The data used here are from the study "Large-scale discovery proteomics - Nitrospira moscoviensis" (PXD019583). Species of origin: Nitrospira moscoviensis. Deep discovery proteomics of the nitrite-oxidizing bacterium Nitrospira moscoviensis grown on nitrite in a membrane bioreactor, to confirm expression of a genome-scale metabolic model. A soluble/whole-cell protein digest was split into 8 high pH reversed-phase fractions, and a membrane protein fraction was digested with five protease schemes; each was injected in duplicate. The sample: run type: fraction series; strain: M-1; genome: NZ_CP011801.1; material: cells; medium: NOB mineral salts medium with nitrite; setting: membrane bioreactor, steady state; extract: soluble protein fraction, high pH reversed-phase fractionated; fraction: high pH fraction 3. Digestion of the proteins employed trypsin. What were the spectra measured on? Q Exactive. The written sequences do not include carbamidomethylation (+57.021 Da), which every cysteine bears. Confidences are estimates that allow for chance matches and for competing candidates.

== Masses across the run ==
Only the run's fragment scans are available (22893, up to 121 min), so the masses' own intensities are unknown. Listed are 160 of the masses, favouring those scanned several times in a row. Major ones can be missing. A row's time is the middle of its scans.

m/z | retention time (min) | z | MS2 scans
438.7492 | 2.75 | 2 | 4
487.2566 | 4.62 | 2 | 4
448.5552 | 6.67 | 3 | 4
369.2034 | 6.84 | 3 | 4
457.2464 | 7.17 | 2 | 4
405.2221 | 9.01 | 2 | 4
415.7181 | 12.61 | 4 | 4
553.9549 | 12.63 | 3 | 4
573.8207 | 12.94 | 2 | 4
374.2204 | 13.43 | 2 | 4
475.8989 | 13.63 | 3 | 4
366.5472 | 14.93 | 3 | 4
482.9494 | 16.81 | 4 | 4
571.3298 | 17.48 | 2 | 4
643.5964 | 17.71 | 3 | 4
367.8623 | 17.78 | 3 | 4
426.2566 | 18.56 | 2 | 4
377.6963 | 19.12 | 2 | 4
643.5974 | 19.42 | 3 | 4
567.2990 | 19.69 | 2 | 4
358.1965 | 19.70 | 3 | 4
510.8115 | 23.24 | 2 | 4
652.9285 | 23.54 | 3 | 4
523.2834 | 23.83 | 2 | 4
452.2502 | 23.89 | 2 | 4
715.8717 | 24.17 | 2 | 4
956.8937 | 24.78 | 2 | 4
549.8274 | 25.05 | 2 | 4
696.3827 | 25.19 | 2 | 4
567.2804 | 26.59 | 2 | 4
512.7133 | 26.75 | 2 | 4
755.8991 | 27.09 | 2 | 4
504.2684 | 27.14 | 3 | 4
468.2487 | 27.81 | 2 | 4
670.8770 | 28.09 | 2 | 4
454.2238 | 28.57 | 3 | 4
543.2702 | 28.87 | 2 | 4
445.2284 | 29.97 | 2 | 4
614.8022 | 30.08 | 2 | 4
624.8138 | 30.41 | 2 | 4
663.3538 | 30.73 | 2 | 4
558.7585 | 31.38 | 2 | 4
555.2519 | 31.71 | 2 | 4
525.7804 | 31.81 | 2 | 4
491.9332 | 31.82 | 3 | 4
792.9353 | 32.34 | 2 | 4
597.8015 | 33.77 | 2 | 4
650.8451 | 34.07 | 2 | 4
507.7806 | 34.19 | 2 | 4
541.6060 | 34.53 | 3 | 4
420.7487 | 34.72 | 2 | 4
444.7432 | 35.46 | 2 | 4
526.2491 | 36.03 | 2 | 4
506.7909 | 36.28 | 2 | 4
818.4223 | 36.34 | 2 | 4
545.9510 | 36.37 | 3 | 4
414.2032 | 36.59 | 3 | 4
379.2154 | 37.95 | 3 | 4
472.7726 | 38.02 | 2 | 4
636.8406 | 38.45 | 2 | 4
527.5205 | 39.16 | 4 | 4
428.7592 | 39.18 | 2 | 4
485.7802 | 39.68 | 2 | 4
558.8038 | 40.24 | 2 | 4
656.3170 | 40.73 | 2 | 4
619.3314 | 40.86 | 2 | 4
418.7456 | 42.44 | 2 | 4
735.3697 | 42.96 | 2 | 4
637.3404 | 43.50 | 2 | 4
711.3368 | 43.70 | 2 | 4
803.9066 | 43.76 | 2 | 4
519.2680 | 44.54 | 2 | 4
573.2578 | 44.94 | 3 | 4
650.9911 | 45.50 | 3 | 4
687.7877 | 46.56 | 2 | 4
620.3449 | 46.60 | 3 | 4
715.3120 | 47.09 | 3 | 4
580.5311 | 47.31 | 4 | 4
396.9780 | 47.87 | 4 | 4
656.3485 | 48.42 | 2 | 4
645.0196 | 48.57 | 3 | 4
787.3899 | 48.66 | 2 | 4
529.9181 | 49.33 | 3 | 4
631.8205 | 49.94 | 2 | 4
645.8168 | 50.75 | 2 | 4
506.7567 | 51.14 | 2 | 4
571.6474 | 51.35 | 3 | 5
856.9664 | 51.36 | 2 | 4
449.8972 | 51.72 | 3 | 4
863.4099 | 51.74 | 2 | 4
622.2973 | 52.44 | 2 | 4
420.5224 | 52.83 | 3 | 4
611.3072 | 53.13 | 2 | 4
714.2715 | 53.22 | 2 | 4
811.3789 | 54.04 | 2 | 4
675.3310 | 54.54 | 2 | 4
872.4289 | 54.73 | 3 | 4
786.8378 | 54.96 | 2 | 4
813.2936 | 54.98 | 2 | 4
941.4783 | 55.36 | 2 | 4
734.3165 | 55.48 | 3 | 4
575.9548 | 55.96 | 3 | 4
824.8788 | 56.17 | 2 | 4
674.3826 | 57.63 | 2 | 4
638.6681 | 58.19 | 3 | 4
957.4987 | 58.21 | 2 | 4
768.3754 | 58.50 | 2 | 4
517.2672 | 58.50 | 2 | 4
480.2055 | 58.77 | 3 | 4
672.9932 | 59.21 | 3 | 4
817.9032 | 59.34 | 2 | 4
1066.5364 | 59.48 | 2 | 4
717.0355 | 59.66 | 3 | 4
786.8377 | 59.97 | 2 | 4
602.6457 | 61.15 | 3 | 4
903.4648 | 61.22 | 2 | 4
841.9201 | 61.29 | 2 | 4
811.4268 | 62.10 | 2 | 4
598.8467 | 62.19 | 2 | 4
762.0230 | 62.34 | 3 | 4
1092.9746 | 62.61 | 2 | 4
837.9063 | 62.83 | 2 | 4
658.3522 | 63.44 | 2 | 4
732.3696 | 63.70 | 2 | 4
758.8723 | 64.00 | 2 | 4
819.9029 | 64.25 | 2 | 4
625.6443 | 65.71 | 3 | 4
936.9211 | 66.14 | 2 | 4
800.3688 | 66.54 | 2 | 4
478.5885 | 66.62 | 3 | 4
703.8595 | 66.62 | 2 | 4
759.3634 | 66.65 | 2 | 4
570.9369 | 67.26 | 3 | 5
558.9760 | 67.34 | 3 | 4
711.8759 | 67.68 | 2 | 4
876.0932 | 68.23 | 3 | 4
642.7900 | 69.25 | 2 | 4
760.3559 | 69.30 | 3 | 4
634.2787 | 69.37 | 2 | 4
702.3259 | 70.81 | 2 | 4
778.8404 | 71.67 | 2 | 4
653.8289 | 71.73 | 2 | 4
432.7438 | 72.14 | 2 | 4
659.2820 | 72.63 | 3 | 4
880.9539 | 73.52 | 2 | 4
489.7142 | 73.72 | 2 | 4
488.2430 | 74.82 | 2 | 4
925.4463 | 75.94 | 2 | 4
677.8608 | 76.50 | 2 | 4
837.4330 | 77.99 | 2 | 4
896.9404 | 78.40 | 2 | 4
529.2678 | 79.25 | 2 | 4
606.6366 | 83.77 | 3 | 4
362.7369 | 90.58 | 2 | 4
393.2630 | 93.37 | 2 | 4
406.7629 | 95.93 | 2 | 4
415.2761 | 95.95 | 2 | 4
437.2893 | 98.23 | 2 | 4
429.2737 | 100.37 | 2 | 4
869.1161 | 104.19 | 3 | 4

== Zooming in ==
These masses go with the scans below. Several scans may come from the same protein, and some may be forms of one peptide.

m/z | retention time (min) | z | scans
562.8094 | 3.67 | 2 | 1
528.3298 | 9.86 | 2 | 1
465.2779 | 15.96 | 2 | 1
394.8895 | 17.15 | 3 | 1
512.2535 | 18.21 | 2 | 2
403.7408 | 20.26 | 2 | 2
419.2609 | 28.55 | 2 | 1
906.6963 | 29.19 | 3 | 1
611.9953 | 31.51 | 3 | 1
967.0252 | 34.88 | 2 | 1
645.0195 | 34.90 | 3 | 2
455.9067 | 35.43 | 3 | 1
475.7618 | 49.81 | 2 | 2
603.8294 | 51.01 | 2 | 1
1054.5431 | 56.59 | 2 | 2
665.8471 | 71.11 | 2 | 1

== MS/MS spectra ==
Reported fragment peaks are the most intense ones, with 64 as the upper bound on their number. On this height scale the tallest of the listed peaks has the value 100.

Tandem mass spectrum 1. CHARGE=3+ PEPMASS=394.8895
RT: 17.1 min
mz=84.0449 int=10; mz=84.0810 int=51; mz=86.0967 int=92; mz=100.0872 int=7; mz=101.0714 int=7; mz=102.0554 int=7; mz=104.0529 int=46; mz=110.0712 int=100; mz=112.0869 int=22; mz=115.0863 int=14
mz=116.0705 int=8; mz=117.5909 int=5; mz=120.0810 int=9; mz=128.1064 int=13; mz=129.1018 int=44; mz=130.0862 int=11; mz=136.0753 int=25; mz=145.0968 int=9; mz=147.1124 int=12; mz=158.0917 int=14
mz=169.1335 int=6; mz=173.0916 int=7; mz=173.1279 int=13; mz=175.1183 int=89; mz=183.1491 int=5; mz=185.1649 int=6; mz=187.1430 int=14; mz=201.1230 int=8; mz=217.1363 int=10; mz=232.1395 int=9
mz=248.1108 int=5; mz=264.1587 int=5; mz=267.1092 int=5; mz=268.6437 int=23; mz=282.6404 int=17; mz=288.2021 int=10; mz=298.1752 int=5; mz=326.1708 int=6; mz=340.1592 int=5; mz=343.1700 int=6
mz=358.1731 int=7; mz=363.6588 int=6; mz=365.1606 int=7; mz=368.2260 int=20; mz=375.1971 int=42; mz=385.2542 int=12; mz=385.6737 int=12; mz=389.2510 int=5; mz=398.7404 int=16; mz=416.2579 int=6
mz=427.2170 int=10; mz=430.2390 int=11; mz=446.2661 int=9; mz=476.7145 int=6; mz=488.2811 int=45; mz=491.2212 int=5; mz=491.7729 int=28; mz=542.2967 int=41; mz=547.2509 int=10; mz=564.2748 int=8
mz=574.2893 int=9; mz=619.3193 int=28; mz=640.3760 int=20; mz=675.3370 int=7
Potential peptides:
- VTADRPLPSAR (confidence 99%)
Source protein: Putative periplasmic serine endoprotease DegP-like (NITMOv2_2058, A0A0K2GC01)
Fragment annotation: 175.1183 = y(1); 430.2390 = y(4); 640.3760 = y(6); 398.7404 = y(7)^2; 491.7729 = y(9)^2; 542.2967 = y(10)^2; 201.1230 = b(2); 158.0917 = y(1)-NH3; 173.1279 = a(2); 298.1752 = internal-LPS; 343.1700 = internal-ADR; 86.0967 = imm. L/I; 112.0869 = imm. R-NH3

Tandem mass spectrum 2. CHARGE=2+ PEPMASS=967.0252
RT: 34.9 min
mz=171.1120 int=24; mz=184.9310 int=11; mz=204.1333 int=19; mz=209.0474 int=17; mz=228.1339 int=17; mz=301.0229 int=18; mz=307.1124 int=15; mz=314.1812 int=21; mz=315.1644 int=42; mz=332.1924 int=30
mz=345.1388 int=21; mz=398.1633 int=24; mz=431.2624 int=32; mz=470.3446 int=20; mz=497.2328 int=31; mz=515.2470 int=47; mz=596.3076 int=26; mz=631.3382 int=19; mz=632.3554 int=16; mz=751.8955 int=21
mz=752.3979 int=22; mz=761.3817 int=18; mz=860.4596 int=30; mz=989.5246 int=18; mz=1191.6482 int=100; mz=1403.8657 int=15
Potential peptides:
- VAGTADVKPGHGIVAEVQGK (confidence 90%)
Source protein: Dioxygenase, ferredoxin subunit (NITMOv2_2064, A0A0K2GC00)
Fragment annotation: 204.1333 = y(2); 332.1924 = y(3); 431.2624 = y(4); 631.3382 = y(6); 1191.6482 = y(12); 171.1120 = b(2); 228.1339 = b(3); 515.2470 = b(6); 751.8955 = b(16)^2; 314.1812 = y(3)-H2O; 315.1644 = y(3)-NH3; 497.2328 = b(6)-H2O; 596.3076 = b(7)-H2O; 345.1388 = internal-GTAD; 752.3979 = b(16)^2 iso1

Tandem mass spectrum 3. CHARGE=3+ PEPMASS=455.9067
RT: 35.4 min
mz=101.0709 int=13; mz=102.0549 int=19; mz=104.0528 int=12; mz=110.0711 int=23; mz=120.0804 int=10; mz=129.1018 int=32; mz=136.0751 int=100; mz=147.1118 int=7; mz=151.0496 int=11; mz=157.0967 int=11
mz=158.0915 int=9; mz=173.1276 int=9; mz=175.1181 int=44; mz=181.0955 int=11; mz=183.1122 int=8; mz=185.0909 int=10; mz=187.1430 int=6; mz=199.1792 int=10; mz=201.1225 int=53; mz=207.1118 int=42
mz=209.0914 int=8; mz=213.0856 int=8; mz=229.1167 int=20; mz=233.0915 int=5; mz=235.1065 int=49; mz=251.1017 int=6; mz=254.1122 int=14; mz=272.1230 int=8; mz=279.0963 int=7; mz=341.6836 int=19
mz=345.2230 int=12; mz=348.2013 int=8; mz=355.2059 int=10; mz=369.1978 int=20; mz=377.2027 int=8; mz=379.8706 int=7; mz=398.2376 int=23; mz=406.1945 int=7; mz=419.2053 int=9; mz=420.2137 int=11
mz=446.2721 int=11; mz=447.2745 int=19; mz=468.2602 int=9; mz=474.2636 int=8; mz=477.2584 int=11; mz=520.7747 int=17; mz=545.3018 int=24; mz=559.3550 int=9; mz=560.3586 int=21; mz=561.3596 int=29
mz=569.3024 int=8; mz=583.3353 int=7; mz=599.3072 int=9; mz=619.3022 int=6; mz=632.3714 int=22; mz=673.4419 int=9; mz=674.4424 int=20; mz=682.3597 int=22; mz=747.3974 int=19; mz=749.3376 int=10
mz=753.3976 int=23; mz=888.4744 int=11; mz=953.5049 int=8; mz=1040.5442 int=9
Potential peptides:
- VEPSSLAHAEGLR (confidence 99%)
Source protein: Putative periplasmic serine endoprotease DegP-like (NITMOv2_2058, A0A0K2GC01)
Fragment annotation: 175.1181 = y(1); 345.2230 = y(3); 474.2636 = y(4); 545.3018 = y(5); 682.3597 = y(6); 341.6836 = y(6)^2; 753.3976 = y(7); 377.2027 = y(7)^2; 953.5049 = y(9); 477.2584 = y(9)^2; 1040.5442 = y(10); 520.7747 = y(10)^2; 569.3024 = y(11)^2; 379.8706 = y(11)^3; 229.1167 = b(2); 158.0915 = y(1)-NH3; 201.1225 = a(2); 254.1122 = internal-PSS-H2O; 272.1230 = internal-PSS; 102.0549 = imm. E; 110.0711 = imm. H

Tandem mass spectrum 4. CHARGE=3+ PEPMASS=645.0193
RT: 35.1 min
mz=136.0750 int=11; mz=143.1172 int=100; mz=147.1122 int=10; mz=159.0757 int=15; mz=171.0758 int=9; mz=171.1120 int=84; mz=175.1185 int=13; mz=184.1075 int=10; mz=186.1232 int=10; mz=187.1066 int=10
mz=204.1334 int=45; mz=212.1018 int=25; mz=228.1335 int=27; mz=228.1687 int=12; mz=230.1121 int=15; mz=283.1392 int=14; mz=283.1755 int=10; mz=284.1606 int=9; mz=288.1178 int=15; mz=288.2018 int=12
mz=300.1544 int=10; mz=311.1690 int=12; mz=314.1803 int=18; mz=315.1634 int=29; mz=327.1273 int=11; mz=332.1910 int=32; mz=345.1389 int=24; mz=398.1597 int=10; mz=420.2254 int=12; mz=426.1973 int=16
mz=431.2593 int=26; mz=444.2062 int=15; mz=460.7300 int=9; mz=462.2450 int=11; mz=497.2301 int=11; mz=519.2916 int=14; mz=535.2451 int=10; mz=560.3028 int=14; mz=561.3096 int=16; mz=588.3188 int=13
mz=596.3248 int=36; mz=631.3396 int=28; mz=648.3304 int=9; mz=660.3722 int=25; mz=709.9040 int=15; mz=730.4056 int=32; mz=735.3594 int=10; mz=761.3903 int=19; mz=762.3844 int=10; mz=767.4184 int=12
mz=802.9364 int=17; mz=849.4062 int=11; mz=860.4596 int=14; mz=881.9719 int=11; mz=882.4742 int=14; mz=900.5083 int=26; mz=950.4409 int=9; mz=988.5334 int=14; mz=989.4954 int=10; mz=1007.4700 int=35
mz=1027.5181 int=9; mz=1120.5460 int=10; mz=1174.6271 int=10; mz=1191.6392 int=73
Same neutral mass as scan 2, at another charge and at about the same time. Recurring here: scan 2's b(2), b(3), y(2), y(3), y(4), y(6) and y(12).
Potential peptides:
- VAGTADVKPGHGIVAEVQGK (confidence 99%)
Source protein: Dioxygenase, ferredoxin subunit (NITMOv2_2064, A0A0K2GC00)
Fragment annotation: 147.1122 = y(1); 204.1334 = y(2); 332.1910 = y(3); 431.2593 = y(4); 560.3028 = y(5); 631.3396 = y(6); 730.4056 = y(7); 900.5083 = y(9); 519.2916 = y(10)^2; 1191.6392 = y(12); 596.3248 = y(12)^2; 660.3722 = y(13)^2; 709.9040 = y(14)^2; 767.4184 = y(15)^2; 802.9364 = y(16)^2; 881.9719 = y(18)^2; 588.3188 = y(18)^3; 171.1120 = b(2); 228.1335 = b(3); 186.1232 = y(2)-H2O; 187.1066 = y(2)-NH3; 314.1803 = y(3)-H2O; 315.1634 = y(3)-NH3; 311.1690 = b(4)-H2O; 497.2301 = b(6)-H2O; 143.1172 = a(2); 159.0757 = internal-GT; 212.1018 = internal-AGT-H2O; 228.1687 = internal-VK; 230.1121 = internal-AGT; 283.1755 = internal-KPG; 288.1178 = internal-TAD; 300.1544 = internal-VAE; 345.1389 = internal-GTAD; 462.2450 = internal-PGHGI; 561.3096 = internal-PGHGIV; 882.4742 = y(18)^2 iso1
Probable co-eluting peptide: VAIGTNSLDSSAR (2+), giving 175.1185 = y(1); 535.2451 = y(5); 648.3304 = y(6); 735.3594 = y(7); 849.4062 = y(8); 1007.4700 = y(10)

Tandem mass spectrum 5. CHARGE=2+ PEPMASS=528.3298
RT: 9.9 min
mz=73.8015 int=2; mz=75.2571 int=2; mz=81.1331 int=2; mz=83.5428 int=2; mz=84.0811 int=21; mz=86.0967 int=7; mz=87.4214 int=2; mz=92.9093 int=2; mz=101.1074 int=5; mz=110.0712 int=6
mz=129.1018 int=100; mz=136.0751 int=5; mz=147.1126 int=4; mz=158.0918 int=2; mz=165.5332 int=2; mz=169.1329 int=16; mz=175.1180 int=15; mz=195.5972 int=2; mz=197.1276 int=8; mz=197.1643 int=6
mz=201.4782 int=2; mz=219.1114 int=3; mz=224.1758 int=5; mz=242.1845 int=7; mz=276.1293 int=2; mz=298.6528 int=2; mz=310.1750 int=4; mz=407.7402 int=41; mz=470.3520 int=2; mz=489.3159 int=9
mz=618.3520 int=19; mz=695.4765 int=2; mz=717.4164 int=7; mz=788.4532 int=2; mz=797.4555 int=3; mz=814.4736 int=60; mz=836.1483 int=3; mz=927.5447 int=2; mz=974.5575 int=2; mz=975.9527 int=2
Potential peptides:
- KIPVESVKR (confidence 99%)
Source protein: Protein translocase subunit SecD (secD, A0A0K2GGE0)
Fragment annotation: 175.1180 = y(1); 489.3159 = y(4); 618.3520 = y(5); 717.4164 = y(6); 814.4736 = y(7); 407.7402 = y(7)^2; 242.1845 = b(2); 158.0918 = y(1)-NH3; 224.1758 = b(2)-H2O; 101.1074 = a(1); 169.1329 = internal-PV-CO; 197.1276 = internal-PV; 84.0811 = imm. K-NH3; 86.0967 = imm. L/I

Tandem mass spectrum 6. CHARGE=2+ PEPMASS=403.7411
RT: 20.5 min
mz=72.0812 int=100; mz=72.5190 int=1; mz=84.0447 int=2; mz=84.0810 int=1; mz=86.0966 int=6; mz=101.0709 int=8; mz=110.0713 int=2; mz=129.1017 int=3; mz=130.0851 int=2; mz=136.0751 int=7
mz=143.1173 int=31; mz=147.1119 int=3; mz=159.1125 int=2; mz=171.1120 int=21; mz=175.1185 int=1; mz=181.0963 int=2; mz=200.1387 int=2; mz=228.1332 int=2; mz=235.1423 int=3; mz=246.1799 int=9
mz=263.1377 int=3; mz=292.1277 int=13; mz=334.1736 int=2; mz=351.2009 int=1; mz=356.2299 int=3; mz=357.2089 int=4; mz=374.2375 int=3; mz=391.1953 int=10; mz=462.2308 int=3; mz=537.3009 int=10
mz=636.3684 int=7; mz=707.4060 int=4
Potential peptides:
- VAVYQVK (confidence 99%)
Source protein: Dioxygenase, ferredoxin subunit (NITMOv2_2064, A0A0K2GC00)
Fragment annotation: 147.1119 = y(1); 246.1799 = y(2); 374.2375 = y(3); 537.3009 = y(4); 636.3684 = y(5); 707.4060 = y(6); 171.1120 = b(2); 129.1017 = y(1)-H2O; 130.0851 = y(1)-NH3; 356.2299 = y(3)-H2O; 357.2089 = y(3)-NH3; 143.1173 = a(2); 200.1387 = internal-QV-CO; 228.1332 = internal-QV; 235.1423 = internal-VY-CO; 263.1377 = internal-VY; 292.1277 = internal-YQ; 334.1736 = internal-AVY; 391.1953 = internal-VYQ; 462.2308 = internal-AVYQ; 72.0812 = imm. V; 84.0447 = imm. Q-NH3; 84.0810 = imm. K-NH3; 101.0709 = imm. Q; 136.0751 = imm. Y

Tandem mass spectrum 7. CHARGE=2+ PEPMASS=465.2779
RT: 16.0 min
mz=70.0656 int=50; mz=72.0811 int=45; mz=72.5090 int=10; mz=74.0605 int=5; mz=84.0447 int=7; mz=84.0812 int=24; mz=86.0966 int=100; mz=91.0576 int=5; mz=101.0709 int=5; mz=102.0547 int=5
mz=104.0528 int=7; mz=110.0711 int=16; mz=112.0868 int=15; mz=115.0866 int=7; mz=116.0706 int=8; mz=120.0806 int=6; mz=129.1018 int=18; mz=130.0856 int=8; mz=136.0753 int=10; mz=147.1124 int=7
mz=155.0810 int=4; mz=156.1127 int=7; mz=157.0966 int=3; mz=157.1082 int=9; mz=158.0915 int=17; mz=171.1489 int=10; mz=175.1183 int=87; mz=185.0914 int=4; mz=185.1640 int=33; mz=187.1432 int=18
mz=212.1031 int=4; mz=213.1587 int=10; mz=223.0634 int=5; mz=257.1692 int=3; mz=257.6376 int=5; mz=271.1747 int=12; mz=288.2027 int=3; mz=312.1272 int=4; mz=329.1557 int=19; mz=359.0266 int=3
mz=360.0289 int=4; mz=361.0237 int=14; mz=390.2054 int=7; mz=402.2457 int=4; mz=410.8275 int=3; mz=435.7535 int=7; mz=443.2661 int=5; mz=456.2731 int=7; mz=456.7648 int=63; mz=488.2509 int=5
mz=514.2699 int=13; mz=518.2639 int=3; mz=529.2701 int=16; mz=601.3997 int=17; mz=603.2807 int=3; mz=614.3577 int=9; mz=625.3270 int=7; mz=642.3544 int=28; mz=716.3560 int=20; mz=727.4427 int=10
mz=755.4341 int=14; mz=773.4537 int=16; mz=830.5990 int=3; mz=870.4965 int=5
Potential peptides:
- RGDTVLLR (confidence 99%)
Source protein: Putative periplasmic serine endoprotease DegP-like (NITMOv2_2058, A0A0K2GC01)
Fragment annotation: 175.1183 = y(1); 288.2027 = y(2); 601.3997 = y(5); 773.4537 = y(7); 329.1557 = b(3); 529.2701 = b(5); 642.3544 = b(6); 755.4341 = b(7); 157.1082 = y(1)-H2O; 158.0915 = y(1)-NH3; 271.1747 = y(2)-NH3; 312.1272 = b(3)-NH3; 625.3270 = b(6)-NH3; 614.3577 = a(6); 727.4427 = a(7); 456.2731 = p-H2O^2; 456.7648 = p-NH3^2; 185.1640 = internal-VL-CO; 213.1587 = internal-VL; 72.0811 = imm. V; 74.0605 = imm. T; 86.0966 = imm. L/I; 112.0868 = imm. R-NH3

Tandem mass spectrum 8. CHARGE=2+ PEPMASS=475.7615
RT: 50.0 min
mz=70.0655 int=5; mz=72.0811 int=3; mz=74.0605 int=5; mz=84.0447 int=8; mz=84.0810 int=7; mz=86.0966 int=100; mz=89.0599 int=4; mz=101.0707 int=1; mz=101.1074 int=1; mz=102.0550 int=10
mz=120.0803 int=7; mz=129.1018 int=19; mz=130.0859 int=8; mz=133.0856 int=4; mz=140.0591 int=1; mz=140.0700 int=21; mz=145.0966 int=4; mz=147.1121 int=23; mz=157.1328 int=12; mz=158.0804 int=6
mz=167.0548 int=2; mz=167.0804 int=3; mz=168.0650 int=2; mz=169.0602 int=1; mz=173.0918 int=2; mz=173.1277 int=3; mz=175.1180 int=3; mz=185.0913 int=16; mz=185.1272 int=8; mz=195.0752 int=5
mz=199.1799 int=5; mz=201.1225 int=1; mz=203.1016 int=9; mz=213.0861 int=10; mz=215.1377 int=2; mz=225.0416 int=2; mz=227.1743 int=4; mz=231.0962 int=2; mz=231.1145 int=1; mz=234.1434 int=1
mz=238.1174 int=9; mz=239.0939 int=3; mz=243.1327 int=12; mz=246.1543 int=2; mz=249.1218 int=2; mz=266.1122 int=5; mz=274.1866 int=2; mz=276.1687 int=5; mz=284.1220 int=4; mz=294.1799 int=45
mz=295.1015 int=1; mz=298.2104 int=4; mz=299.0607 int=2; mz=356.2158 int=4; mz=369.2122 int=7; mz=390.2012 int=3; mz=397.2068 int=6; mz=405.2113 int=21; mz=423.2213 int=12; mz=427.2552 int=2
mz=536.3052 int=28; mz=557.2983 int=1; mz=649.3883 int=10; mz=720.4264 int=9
Potential peptides:
- ETALLEFK (confidence 99%)
Source protein: Protein translocase subunit SecD (secD, A0A0K2GGE0)
Fragment annotation: 147.1121 = y(1); 294.1799 = y(2); 423.2213 = y(3); 536.3052 = y(4); 649.3883 = y(5); 720.4264 = y(6); 231.0962 = b(2); 129.1018 = y(1)-H2O; 130.0859 = y(1)-NH3; 276.1687 = y(2)-H2O; 405.2113 = y(3)-H2O; 213.0861 = b(2)-H2O; 284.1220 = b(3)-H2O; 397.2068 = b(4)-H2O; 102.0550 = a(1); 203.1016 = a(2); 145.0966 = internal-TA-CO; 157.1328 = internal-AL-CO; 173.0918 = internal-TA; 185.1272 = internal-AL; 199.1799 = internal-LL-CO; 215.1377 = internal-LE-CO; 227.1743 = internal-LL; 243.1327 = internal-LE; 298.2104 = internal-ALL; 356.2158 = internal-LLE; 390.2012 = internal-LEF; 427.2552 = internal-ALLE; 74.0605 = imm. T; 84.0447 = imm. E-H2O; 84.0810 = imm. K-NH3; 86.0966 = imm. L/I; 101.1074 = imm. K; 120.0803 = imm. F

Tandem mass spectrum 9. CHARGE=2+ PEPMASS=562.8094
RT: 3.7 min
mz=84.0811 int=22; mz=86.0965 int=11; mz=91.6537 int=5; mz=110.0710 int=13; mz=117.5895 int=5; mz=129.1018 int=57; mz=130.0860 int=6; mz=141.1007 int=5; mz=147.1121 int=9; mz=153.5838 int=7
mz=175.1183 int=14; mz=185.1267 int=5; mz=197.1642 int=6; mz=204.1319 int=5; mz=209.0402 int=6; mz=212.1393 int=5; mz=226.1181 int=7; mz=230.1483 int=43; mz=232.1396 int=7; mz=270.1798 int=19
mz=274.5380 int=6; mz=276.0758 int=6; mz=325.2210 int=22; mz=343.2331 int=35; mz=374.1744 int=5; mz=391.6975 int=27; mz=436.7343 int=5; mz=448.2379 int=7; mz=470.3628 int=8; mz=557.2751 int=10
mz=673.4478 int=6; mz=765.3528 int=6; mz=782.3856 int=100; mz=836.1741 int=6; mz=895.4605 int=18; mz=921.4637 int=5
Potential peptides:
- TKLPQTSHGR (confidence 99%)
Source protein: Uncharacterized protein (NITMOv2_3097, A0A0K2GEW9)
Fragment annotation: 175.1183 = y(1); 232.1396 = y(2); 557.2751 = y(5); 782.3856 = y(7); 391.6975 = y(7)^2; 895.4605 = y(8); 448.2379 = y(8)^2; 230.1483 = b(2); 343.2331 = b(3); 765.3528 = y(7)-NH3; 212.1393 = b(2)-H2O; 325.2210 = b(3)-H2O; 226.1181 = internal-PQ; 84.0811 = imm. K-NH3; 86.0965 = imm. L/I; 110.0710 = imm. H

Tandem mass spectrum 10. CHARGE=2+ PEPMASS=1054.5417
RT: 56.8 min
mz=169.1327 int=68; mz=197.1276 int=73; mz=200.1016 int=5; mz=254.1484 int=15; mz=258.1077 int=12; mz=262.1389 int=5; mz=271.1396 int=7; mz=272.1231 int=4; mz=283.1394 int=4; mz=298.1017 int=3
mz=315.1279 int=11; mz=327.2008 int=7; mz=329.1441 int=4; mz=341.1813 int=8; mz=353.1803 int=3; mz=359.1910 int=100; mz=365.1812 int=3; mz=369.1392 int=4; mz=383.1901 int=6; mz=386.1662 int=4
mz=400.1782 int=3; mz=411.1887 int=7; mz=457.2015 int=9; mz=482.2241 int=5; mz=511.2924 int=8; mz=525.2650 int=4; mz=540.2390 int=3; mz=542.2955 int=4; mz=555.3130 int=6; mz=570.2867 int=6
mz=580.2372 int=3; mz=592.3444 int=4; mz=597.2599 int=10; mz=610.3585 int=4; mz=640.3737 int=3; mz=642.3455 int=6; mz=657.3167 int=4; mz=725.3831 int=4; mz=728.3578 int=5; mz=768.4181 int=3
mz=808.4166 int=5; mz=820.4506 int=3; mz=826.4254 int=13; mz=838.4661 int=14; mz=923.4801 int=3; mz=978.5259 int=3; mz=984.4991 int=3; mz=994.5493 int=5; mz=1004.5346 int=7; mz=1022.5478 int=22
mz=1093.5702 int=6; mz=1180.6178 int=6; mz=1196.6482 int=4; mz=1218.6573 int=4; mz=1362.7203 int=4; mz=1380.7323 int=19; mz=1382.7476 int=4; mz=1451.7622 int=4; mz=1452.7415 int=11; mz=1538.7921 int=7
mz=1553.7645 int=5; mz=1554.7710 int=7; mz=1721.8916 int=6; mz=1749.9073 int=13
Potential peptides:
- AAQEGISAPSPTKVDTPVPVGS (confidence 99%)
Source protein: Uncharacterized protein (NITMOv2_0580, A0A0K2G7S0)
Fragment annotation: 262.1389 = y(3); 359.1910 = y(4); 555.3130 = y(6); 1196.6482 = y(12); 642.3455 = y(13)^2; 1380.7323 = y(14); 1451.7622 = y(15); 1538.7921 = y(16); 271.1396 = b(3); 400.1782 = b(4); 457.2015 = b(5); 570.2867 = b(6); 657.3167 = b(7); 728.3578 = b(8); 1452.7415 = b(15); 1553.7645 = b(16); 1749.9073 = b(18); 341.1813 = y(4)-H2O; 1362.7203 = y(14)-H2O; 542.2955 = a(6); 1721.8916 = a(18); 254.1484 = internal-PVG; 315.1279 = internal-QEG; 327.2008 = internal-PTK; 329.1441 = internal-AQE; 353.1803 = internal-APSP; 383.1901 = internal-PSPT; 386.1662 = internal-AQEG; 610.3585 = internal-PSPTKV; 1554.7710 = b(16) iso1

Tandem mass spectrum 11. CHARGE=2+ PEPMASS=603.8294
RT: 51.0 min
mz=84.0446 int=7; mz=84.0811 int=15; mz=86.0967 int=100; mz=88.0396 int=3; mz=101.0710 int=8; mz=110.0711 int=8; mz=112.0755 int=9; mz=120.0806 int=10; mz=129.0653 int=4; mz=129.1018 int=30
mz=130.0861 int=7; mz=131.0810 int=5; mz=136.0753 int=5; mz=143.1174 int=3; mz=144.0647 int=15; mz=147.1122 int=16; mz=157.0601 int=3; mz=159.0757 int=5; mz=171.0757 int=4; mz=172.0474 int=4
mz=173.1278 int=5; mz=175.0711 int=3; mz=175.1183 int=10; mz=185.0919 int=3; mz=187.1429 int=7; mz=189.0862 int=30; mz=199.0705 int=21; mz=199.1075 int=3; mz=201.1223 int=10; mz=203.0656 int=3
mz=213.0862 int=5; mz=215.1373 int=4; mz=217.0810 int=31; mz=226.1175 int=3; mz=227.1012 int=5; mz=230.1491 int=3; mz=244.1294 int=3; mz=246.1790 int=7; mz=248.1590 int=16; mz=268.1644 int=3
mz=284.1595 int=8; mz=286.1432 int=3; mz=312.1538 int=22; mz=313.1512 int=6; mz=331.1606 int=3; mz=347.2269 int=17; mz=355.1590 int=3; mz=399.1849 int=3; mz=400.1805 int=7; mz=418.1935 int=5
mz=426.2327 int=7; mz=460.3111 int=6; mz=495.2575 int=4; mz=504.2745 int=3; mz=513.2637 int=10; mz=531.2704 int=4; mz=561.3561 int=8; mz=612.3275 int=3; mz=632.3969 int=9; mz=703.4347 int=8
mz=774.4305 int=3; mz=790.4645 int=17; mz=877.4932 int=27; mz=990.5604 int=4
Potential peptides:
- DTLSSAATIVTK (confidence 99%)
Source protein: PhoH-like protein (ybeZ, A0A0K2GJL4)
Fragment annotation: 147.1122 = y(1); 248.1590 = y(2); 347.2269 = y(3); 460.3111 = y(4); 561.3561 = y(5); 632.3969 = y(6); 703.4347 = y(7); 790.4645 = y(8); 877.4932 = y(9); 217.0810 = b(2); 129.1018 = y(1)-H2O; 130.0861 = y(1)-NH3; 230.1491 = y(2)-H2O; 199.0705 = b(2)-H2O; 312.1538 = b(3)-H2O; 399.1849 = b(4)-H2O; 88.0396 = a(1); 189.0862 = a(2); 131.0810 = internal-SA-CO; 157.0601 = internal-SS-H2O; 159.0757 = internal-SA; 173.1278 = internal-LS-CO; 175.0711 = internal-SS; 187.1429 = internal-TL-CO; 201.1223 = internal-LS; 215.1373 = internal-TL; 226.1175 = internal-AAT-H2O; 244.1294 = internal-AAT; 331.1606 = internal-SAAT; 84.0811 = imm. K-NH3; 86.0967 = imm. L/I

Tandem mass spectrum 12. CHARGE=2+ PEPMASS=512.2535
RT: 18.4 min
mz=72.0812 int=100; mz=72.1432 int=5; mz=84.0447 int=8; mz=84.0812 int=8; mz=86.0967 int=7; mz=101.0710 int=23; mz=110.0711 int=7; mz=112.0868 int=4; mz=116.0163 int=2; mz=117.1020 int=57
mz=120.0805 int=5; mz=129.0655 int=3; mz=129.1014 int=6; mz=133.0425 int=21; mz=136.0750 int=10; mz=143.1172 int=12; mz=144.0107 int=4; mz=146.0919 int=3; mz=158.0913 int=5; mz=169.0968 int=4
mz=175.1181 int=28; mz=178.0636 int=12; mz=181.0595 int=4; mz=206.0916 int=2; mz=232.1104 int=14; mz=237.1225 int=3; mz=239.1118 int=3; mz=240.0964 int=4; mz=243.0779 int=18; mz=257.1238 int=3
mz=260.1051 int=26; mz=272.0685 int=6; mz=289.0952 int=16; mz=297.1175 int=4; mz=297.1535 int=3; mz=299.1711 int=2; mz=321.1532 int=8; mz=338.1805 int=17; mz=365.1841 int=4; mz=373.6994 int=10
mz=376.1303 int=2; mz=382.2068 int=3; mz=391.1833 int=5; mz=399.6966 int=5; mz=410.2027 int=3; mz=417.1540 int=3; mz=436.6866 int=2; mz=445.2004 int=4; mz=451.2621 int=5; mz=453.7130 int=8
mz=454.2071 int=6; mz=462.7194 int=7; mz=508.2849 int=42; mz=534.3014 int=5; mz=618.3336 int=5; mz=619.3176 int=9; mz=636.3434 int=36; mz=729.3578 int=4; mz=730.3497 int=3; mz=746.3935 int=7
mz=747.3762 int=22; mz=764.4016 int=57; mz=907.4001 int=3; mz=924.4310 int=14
Potential peptides:
- VCQQGLYR (confidence 99%)
Source protein: Uncharacterized protein (NITMOv2_0580, A0A0K2G7S0)
Fragment annotation: 175.1181 = y(1); 338.1805 = y(2); 451.2621 = y(3); 508.2849 = y(4); 636.3434 = y(5); 764.4016 = y(6); 924.4310 = y(7); 462.7194 = y(7)^2; 260.1051 = b(2); 158.0913 = y(1)-NH3; 321.1532 = y(2)-NH3; 619.3176 = y(5)-NH3; 747.3762 = y(6)-NH3; 907.4001 = y(7)-NH3; 454.2071 = y(7)-NH3^2; 232.1104 = a(2); 257.1238 = internal-QQ; 289.0952 = internal-CQ; 299.1711 = internal-QGL; 417.1540 = internal-CQQ; 72.0812 = imm. V; 84.0447 = imm. Q-NH3; 86.0967 = imm. L/I; 101.0710 = imm. Q; 112.0868 = imm. R-NH3; 133.0425 = imm. C(cam); 136.0750 = imm. Y

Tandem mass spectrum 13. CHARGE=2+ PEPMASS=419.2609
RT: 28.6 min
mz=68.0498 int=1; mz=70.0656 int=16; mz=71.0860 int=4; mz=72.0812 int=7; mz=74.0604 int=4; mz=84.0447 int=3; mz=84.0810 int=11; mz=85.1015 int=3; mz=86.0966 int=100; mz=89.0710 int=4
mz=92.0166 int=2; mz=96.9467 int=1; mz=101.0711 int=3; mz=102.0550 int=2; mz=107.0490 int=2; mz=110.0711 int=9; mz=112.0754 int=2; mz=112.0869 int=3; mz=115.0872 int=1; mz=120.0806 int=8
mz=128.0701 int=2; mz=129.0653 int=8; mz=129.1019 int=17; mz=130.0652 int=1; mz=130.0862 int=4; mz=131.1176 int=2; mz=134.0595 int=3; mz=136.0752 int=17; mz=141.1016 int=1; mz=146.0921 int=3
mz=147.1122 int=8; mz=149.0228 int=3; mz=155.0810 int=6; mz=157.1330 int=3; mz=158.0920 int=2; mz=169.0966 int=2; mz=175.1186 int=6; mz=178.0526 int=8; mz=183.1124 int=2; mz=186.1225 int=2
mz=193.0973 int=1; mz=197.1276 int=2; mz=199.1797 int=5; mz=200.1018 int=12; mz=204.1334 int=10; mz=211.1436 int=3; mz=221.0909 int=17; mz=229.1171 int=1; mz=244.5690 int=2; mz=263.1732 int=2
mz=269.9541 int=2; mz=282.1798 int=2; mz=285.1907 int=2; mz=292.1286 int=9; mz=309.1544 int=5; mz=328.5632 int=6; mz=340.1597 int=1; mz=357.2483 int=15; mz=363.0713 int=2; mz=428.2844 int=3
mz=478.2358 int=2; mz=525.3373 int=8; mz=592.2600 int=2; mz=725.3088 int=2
Potential peptides:
- AGALPAPLK (confidence 99%)
Source protein: Protein translocase subunit SecD (secD, A0A0K2GGE0)
Fragment annotation: 147.1122 = y(1); 357.2483 = y(3); 428.2844 = y(4); 525.3373 = y(5); 263.1732 = y(5)^2; 129.0653 = b(2); 200.1018 = b(3); 129.1019 = y(1)-H2O; 130.0862 = y(1)-NH3; 101.0711 = a(2); 141.1016 = internal-PA-CO; 169.0966 = internal-PA; 211.1436 = internal-LP; 282.1798 = internal-ALP; 70.0656 = imm. P; 84.0810 = imm. K-NH3; 86.0966 = imm. L/I

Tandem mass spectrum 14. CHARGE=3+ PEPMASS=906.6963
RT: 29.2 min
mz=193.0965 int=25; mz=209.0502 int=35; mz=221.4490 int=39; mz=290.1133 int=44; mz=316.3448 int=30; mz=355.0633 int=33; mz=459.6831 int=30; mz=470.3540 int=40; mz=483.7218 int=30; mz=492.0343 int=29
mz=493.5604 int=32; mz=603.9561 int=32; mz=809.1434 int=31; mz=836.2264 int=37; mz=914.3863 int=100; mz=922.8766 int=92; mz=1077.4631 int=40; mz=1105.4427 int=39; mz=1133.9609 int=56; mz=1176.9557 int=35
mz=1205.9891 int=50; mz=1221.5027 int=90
Potential peptides: unknown

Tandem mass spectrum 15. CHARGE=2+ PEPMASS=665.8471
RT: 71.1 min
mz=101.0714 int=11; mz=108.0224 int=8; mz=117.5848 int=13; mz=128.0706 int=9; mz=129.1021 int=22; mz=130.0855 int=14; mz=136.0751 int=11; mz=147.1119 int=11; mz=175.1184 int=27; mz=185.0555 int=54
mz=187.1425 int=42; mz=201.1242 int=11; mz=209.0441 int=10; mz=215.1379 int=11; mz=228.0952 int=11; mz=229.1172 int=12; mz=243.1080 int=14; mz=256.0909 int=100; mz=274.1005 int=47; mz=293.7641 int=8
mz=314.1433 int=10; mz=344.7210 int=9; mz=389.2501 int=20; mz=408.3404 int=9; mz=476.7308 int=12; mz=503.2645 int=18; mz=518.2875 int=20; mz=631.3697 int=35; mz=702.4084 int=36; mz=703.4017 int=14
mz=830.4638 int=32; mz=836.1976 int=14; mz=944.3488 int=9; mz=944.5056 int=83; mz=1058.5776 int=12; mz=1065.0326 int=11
Potential peptides:
- DSAINQALETIR (confidence 99%)
Source protein: Protein translocase subunit SecD (secD, A0A0K2GGE0)
Fragment annotation: 175.1184 = y(1); 389.2501 = y(3); 518.2875 = y(4); 631.3697 = y(5); 702.4084 = y(6); 830.4638 = y(7); 944.5056 = y(8); 274.1005 = b(3); 185.0555 = b(2)-H2O; 256.0909 = b(3)-H2O; 187.1425 = internal-TI-CO; 215.1379 = internal-TI; 243.1080 = internal-NQ; 314.1433 = internal-NQA; 101.0714 = imm. Q

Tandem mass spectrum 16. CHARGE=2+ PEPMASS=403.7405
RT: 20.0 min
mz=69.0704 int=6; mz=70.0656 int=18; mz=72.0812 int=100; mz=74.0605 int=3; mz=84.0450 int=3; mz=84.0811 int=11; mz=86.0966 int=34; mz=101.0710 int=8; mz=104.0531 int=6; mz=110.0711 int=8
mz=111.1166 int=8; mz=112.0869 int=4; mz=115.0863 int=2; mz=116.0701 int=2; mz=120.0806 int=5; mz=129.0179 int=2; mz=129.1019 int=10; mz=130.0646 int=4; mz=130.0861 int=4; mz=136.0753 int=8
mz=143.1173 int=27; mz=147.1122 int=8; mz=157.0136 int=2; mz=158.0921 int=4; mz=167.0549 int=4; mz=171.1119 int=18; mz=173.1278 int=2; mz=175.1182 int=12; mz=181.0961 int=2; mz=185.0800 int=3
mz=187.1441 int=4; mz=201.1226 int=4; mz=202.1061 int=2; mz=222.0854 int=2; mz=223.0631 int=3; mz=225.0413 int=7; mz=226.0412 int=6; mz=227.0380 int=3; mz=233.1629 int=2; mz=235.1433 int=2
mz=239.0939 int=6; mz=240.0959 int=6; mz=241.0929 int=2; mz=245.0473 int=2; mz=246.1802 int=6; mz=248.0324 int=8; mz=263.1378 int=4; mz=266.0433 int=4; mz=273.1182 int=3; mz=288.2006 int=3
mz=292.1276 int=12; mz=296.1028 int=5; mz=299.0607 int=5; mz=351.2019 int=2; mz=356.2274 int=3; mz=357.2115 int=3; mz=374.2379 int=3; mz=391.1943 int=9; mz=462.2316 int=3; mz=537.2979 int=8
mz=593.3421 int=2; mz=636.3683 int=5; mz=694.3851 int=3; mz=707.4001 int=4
The same precursor as scan 6 and at about the same time. Recurring here: that scan's b(2), y(1), y(2), y(3), y(4), y(5) and y(6).
Potential peptides:
- VAVYQVK (confidence 99%)
Source protein: Dioxygenase, ferredoxin subunit (NITMOv2_2064, A0A0K2GC00)
Fragment annotation: 147.1122 = y(1); 246.1802 = y(2); 374.2379 = y(3); 537.2979 = y(4); 636.3683 = y(5); 707.4001 = y(6); 171.1119 = b(2); 129.1019 = y(1)-H2O; 130.0861 = y(1)-NH3; 356.2274 = y(3)-H2O; 357.2115 = y(3)-NH3; 143.1173 = a(2); 235.1433 = internal-VY-CO; 263.1378 = internal-VY; 292.1276 = internal-YQ; 391.1943 = internal-VYQ; 462.2316 = internal-AVYQ; 72.0812 = imm. V; 84.0450 = imm. Q-NH3; 84.0811 = imm. K-NH3; 101.0710 = imm. Q; 136.0753 = imm. Y

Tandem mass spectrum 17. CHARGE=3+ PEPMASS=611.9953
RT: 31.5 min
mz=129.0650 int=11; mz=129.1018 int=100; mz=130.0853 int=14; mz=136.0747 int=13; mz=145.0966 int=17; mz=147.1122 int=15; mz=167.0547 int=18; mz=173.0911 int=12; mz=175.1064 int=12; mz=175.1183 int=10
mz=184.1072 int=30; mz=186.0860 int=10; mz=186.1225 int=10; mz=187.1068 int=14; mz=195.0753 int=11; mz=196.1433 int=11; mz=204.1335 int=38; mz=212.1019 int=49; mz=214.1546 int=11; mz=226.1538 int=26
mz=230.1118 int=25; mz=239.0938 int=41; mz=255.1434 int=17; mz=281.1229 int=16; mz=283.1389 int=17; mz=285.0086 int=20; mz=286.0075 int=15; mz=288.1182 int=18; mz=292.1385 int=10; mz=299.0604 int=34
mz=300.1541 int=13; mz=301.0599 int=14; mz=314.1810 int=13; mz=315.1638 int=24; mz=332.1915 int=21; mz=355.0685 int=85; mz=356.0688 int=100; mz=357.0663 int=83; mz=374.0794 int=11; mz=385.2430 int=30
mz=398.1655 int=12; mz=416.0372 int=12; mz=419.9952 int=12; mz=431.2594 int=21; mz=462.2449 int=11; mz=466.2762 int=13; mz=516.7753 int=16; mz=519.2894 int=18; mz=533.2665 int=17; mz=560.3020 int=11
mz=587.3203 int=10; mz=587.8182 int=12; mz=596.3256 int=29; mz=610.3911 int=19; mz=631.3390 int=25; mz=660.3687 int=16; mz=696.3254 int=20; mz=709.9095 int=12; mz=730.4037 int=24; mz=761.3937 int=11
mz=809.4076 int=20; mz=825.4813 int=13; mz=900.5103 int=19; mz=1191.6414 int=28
Relative to scan 2, the neutral mass is about 99.07 Da lighter. Shared peaks include that scan's y(2), y(3), y(4), y(6) and y(12). Shifted by that mass: scan 2's b(3) to 129.0650 (b(2) here).
Potential peptides:
- AGTADVKPGHGIVAEVQGK (confidence 99%)
Source protein: Dioxygenase, ferredoxin subunit (NITMOv2_2064, A0A0K2GC00)
Fragment annotation: 147.1122 = y(1); 204.1335 = y(2); 332.1915 = y(3); 431.2594 = y(4); 560.3020 = y(5); 631.3390 = y(6); 730.4037 = y(7); 900.5103 = y(9); 519.2894 = y(10)^2; 1191.6414 = y(12); 596.3256 = y(12)^2; 660.3687 = y(13)^2; 709.9095 = y(14)^2; 129.0650 = b(2); 230.1118 = b(3); 129.1018 = y(1)-H2O; 130.0853 = y(1)-NH3; 186.1225 = y(2)-H2O; 187.1068 = y(2)-NH3; 314.1810 = y(3)-H2O; 315.1638 = y(3)-NH3; 825.4813 = y(8)-H2O; 587.3203 = y(12)-H2O^2; 212.1019 = b(3)-H2O; 283.1389 = b(4)-H2O; 398.1655 = b(5)-H2O; 288.1182 = internal-TAD; 292.1385 = internal-PGH; 300.1541 = internal-VAE; 462.2449 = internal-PGHGI; 587.8182 = y(12)-H2O^2 iso1

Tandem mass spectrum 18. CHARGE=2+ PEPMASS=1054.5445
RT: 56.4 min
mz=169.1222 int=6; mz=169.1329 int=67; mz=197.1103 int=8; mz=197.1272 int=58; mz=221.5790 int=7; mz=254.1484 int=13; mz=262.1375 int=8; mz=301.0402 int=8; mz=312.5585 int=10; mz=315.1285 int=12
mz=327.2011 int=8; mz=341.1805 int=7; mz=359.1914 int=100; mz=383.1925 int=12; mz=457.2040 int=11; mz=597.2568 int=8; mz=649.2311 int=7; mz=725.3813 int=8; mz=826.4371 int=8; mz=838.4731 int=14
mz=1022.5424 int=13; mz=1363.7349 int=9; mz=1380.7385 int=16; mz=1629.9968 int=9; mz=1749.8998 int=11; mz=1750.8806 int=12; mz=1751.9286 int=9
The same precursor as scan 10 and at about the same time. The peaks in common include scan 10's b(5), b(18), y(3), y(4) and y(14).
Potential peptides:
- AAQEGISAPSPTKVDTPVPVGS (confidence 60%)
Source protein: Uncharacterized protein (NITMOv2_0580, A0A0K2G7S0), if the peptide is right
Fragment annotation: 262.1375 = y(3); 359.1914 = y(4); 1380.7385 = y(14); 826.4371 = y(17)^2; 457.2040 = b(5); 1749.8998 = b(18); 341.1805 = y(4)-H2O; 254.1484 = internal-PVG; 315.1285 = internal-QEG; 327.2011 = internal-PTK; 383.1925 = internal-PSPT

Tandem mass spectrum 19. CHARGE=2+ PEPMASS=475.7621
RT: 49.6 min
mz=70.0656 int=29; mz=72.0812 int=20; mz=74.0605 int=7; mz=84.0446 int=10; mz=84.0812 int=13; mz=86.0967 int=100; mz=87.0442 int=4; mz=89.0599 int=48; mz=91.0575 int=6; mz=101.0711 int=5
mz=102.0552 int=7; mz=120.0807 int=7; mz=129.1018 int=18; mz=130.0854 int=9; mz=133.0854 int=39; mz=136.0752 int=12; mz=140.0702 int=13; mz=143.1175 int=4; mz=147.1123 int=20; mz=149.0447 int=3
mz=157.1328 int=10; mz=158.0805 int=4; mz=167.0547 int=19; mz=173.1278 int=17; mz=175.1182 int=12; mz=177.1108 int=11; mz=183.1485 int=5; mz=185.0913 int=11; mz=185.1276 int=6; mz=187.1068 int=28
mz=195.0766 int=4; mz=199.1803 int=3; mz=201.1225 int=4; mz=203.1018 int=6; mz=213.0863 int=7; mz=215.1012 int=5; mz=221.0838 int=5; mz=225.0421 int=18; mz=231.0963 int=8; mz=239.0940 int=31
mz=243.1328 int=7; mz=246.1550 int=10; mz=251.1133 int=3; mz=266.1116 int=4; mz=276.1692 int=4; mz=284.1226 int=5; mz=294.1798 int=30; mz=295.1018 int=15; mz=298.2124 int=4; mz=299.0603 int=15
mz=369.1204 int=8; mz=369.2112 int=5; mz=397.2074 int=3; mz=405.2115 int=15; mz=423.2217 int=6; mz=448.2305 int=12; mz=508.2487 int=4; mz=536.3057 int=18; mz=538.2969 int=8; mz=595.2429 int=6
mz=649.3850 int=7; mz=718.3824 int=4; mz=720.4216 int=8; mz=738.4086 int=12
Same precursor as scan 8 and at about the same time. The peaks in common include that scan's b(2), y(1), y(2), y(3), y(4), y(5) and y(6).
Potential peptides:
- ETALLEFK (confidence 99%)
Source protein: Protein translocase subunit SecD (secD, A0A0K2GGE0)
Fragment annotation: 147.1123 = y(1); 294.1798 = y(2); 423.2217 = y(3); 536.3057 = y(4); 649.3850 = y(5); 720.4216 = y(6); 231.0963 = b(2); 129.1018 = y(1)-H2O; 130.0854 = y(1)-NH3; 276.1692 = y(2)-H2O; 405.2115 = y(3)-H2O; 213.0863 = b(2)-H2O; 284.1226 = b(3)-H2O; 397.2074 = b(4)-H2O; 102.0552 = a(1); 203.1018 = a(2); 298.2124 = internal-ALL; 74.0605 = imm. T; 84.0446 = imm. E-H2O; 84.0812 = imm. K-NH3; 86.0967 = imm. L/I; 120.0807 = imm. F

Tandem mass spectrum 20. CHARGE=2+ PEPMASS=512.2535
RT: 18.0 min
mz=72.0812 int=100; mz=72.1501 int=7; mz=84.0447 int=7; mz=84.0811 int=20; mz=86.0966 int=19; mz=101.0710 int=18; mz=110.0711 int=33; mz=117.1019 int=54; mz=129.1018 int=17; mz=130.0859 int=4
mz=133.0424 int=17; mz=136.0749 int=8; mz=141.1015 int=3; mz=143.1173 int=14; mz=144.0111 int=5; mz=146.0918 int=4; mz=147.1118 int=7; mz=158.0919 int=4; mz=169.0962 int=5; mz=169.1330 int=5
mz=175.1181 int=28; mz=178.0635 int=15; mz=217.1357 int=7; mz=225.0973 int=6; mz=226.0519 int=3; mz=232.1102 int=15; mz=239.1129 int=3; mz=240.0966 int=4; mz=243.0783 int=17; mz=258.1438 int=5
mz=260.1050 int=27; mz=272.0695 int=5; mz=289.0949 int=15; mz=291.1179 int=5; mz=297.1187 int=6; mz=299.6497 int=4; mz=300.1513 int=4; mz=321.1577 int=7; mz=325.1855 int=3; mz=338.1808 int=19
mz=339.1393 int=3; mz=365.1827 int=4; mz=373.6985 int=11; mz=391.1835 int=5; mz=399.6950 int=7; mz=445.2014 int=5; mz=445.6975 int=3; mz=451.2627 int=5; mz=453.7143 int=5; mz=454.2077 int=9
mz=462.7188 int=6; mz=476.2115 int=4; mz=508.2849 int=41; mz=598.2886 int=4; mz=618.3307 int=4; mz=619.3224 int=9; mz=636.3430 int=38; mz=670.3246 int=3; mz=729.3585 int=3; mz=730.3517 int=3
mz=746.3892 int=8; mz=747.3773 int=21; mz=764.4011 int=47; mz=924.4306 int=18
Same precursor as scan 12 and at about the same time. Shared peaks include scan 12's y(1), y(2), y(3), y(4), y(5), y(6), y(7) and y(7)^2.
Potential peptides:
- VCQQGLYR (confidence 99%)
Source protein: Uncharacterized protein (NITMOv2_0580, A0A0K2G7S0)
Fragment annotation: 175.1181 = y(1); 338.1808 = y(2); 451.2627 = y(3); 508.2849 = y(4); 636.3430 = y(5); 764.4011 = y(6); 924.4306 = y(7); 462.7188 = y(7)^2; 260.1050 = b(2); 158.0919 = y(1)-NH3; 321.1577 = y(2)-NH3; 619.3224 = y(5)-NH3; 747.3773 = y(6)-NH3; 454.2077 = y(7)-NH3^2; 232.1102 = a(2); 289.0949 = internal-CQ; 72.0812 = imm. V; 84.0447 = imm. Q-NH3; 86.0966 = imm. L/I; 101.0710 = imm. Q; 133.0424 = imm. C(cam); 136.0749 = imm. Y

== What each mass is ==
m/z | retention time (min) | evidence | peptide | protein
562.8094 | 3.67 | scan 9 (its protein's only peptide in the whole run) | TKLPQTSHGR | Uncharacterized protein (A0A0K2GEW9) (rests on one peptide)
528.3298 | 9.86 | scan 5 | KIPVESVKR | secD
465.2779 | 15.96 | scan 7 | RGDTVLLR | Putative periplasmic serine endoprotease DegP-like (A0A0K2GC01)
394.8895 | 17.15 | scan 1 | VTADRPLPSAR | Putative periplasmic serine endoprotease DegP-like (A0A0K2GC01)
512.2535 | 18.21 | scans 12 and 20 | VCQQGLYR | Uncharacterized protein (A0A0K2G7S0)
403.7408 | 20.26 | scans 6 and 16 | VAVYQVK | Dioxygenase, ferredoxin subunit (A0A0K2GC00)
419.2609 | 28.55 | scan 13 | AGALPAPLK | secD
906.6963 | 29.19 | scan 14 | unassigned | -
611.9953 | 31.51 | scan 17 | AGTADVKPGHGIVAEVQGK | Dioxygenase, ferredoxin subunit (A0A0K2GC00)
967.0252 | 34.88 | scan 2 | VAGTADVKPGHGIVAEVQGK | Dioxygenase, ferredoxin subunit (A0A0K2GC00)
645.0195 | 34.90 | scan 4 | VAGTADVKPGHGIVAEVQGK | Dioxygenase, ferredoxin subunit (A0A0K2GC00)
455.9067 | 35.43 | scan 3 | VEPSSLAHAEGLR | Putative periplasmic serine endoprotease DegP-like (A0A0K2GC01)
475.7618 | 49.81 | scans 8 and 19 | ETALLEFK | secD
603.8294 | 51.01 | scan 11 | DTLSSAATIVTK | ybeZ
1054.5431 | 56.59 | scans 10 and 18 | AAQEGISAPSPTKVDTPVPVGS | Uncharacterized protein (A0A0K2G7S0)
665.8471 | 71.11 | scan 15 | DSAINQALETIR | secD

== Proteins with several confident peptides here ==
- Scans 1, 3 and 7: 3 peptides of Putative periplasmic serine endoprotease DegP-like (NITMOv2_2058, A0A0K2GC01). These scans cover residues 141-151, 400-412 and 440-447 of its 463 residues.
- Scans 2, 4, 6, 16 and 17: 3 peptides of Dioxygenase, ferredoxin subunit (NITMOv2_2064, A0A0K2GC00). These scans cover residues 7-26 and 85-91 of its 101 residues.
- Scans 5, 8, 13, 15 and 19: 4 peptides of Protein translocase subunit SecD (secD, A0A0K2GGE0). These scans cover residues 87-95, 150-161, 201-208 and 359-367 of its 547 residues.
- Scans 10, 12 and 20: 2 peptides of Uncharacterized protein (NITMOv2_0580, A0A0K2G7S0). These scans cover residues 24-31 and 75-96 of its 96 residues. Scan 18 may belong here too.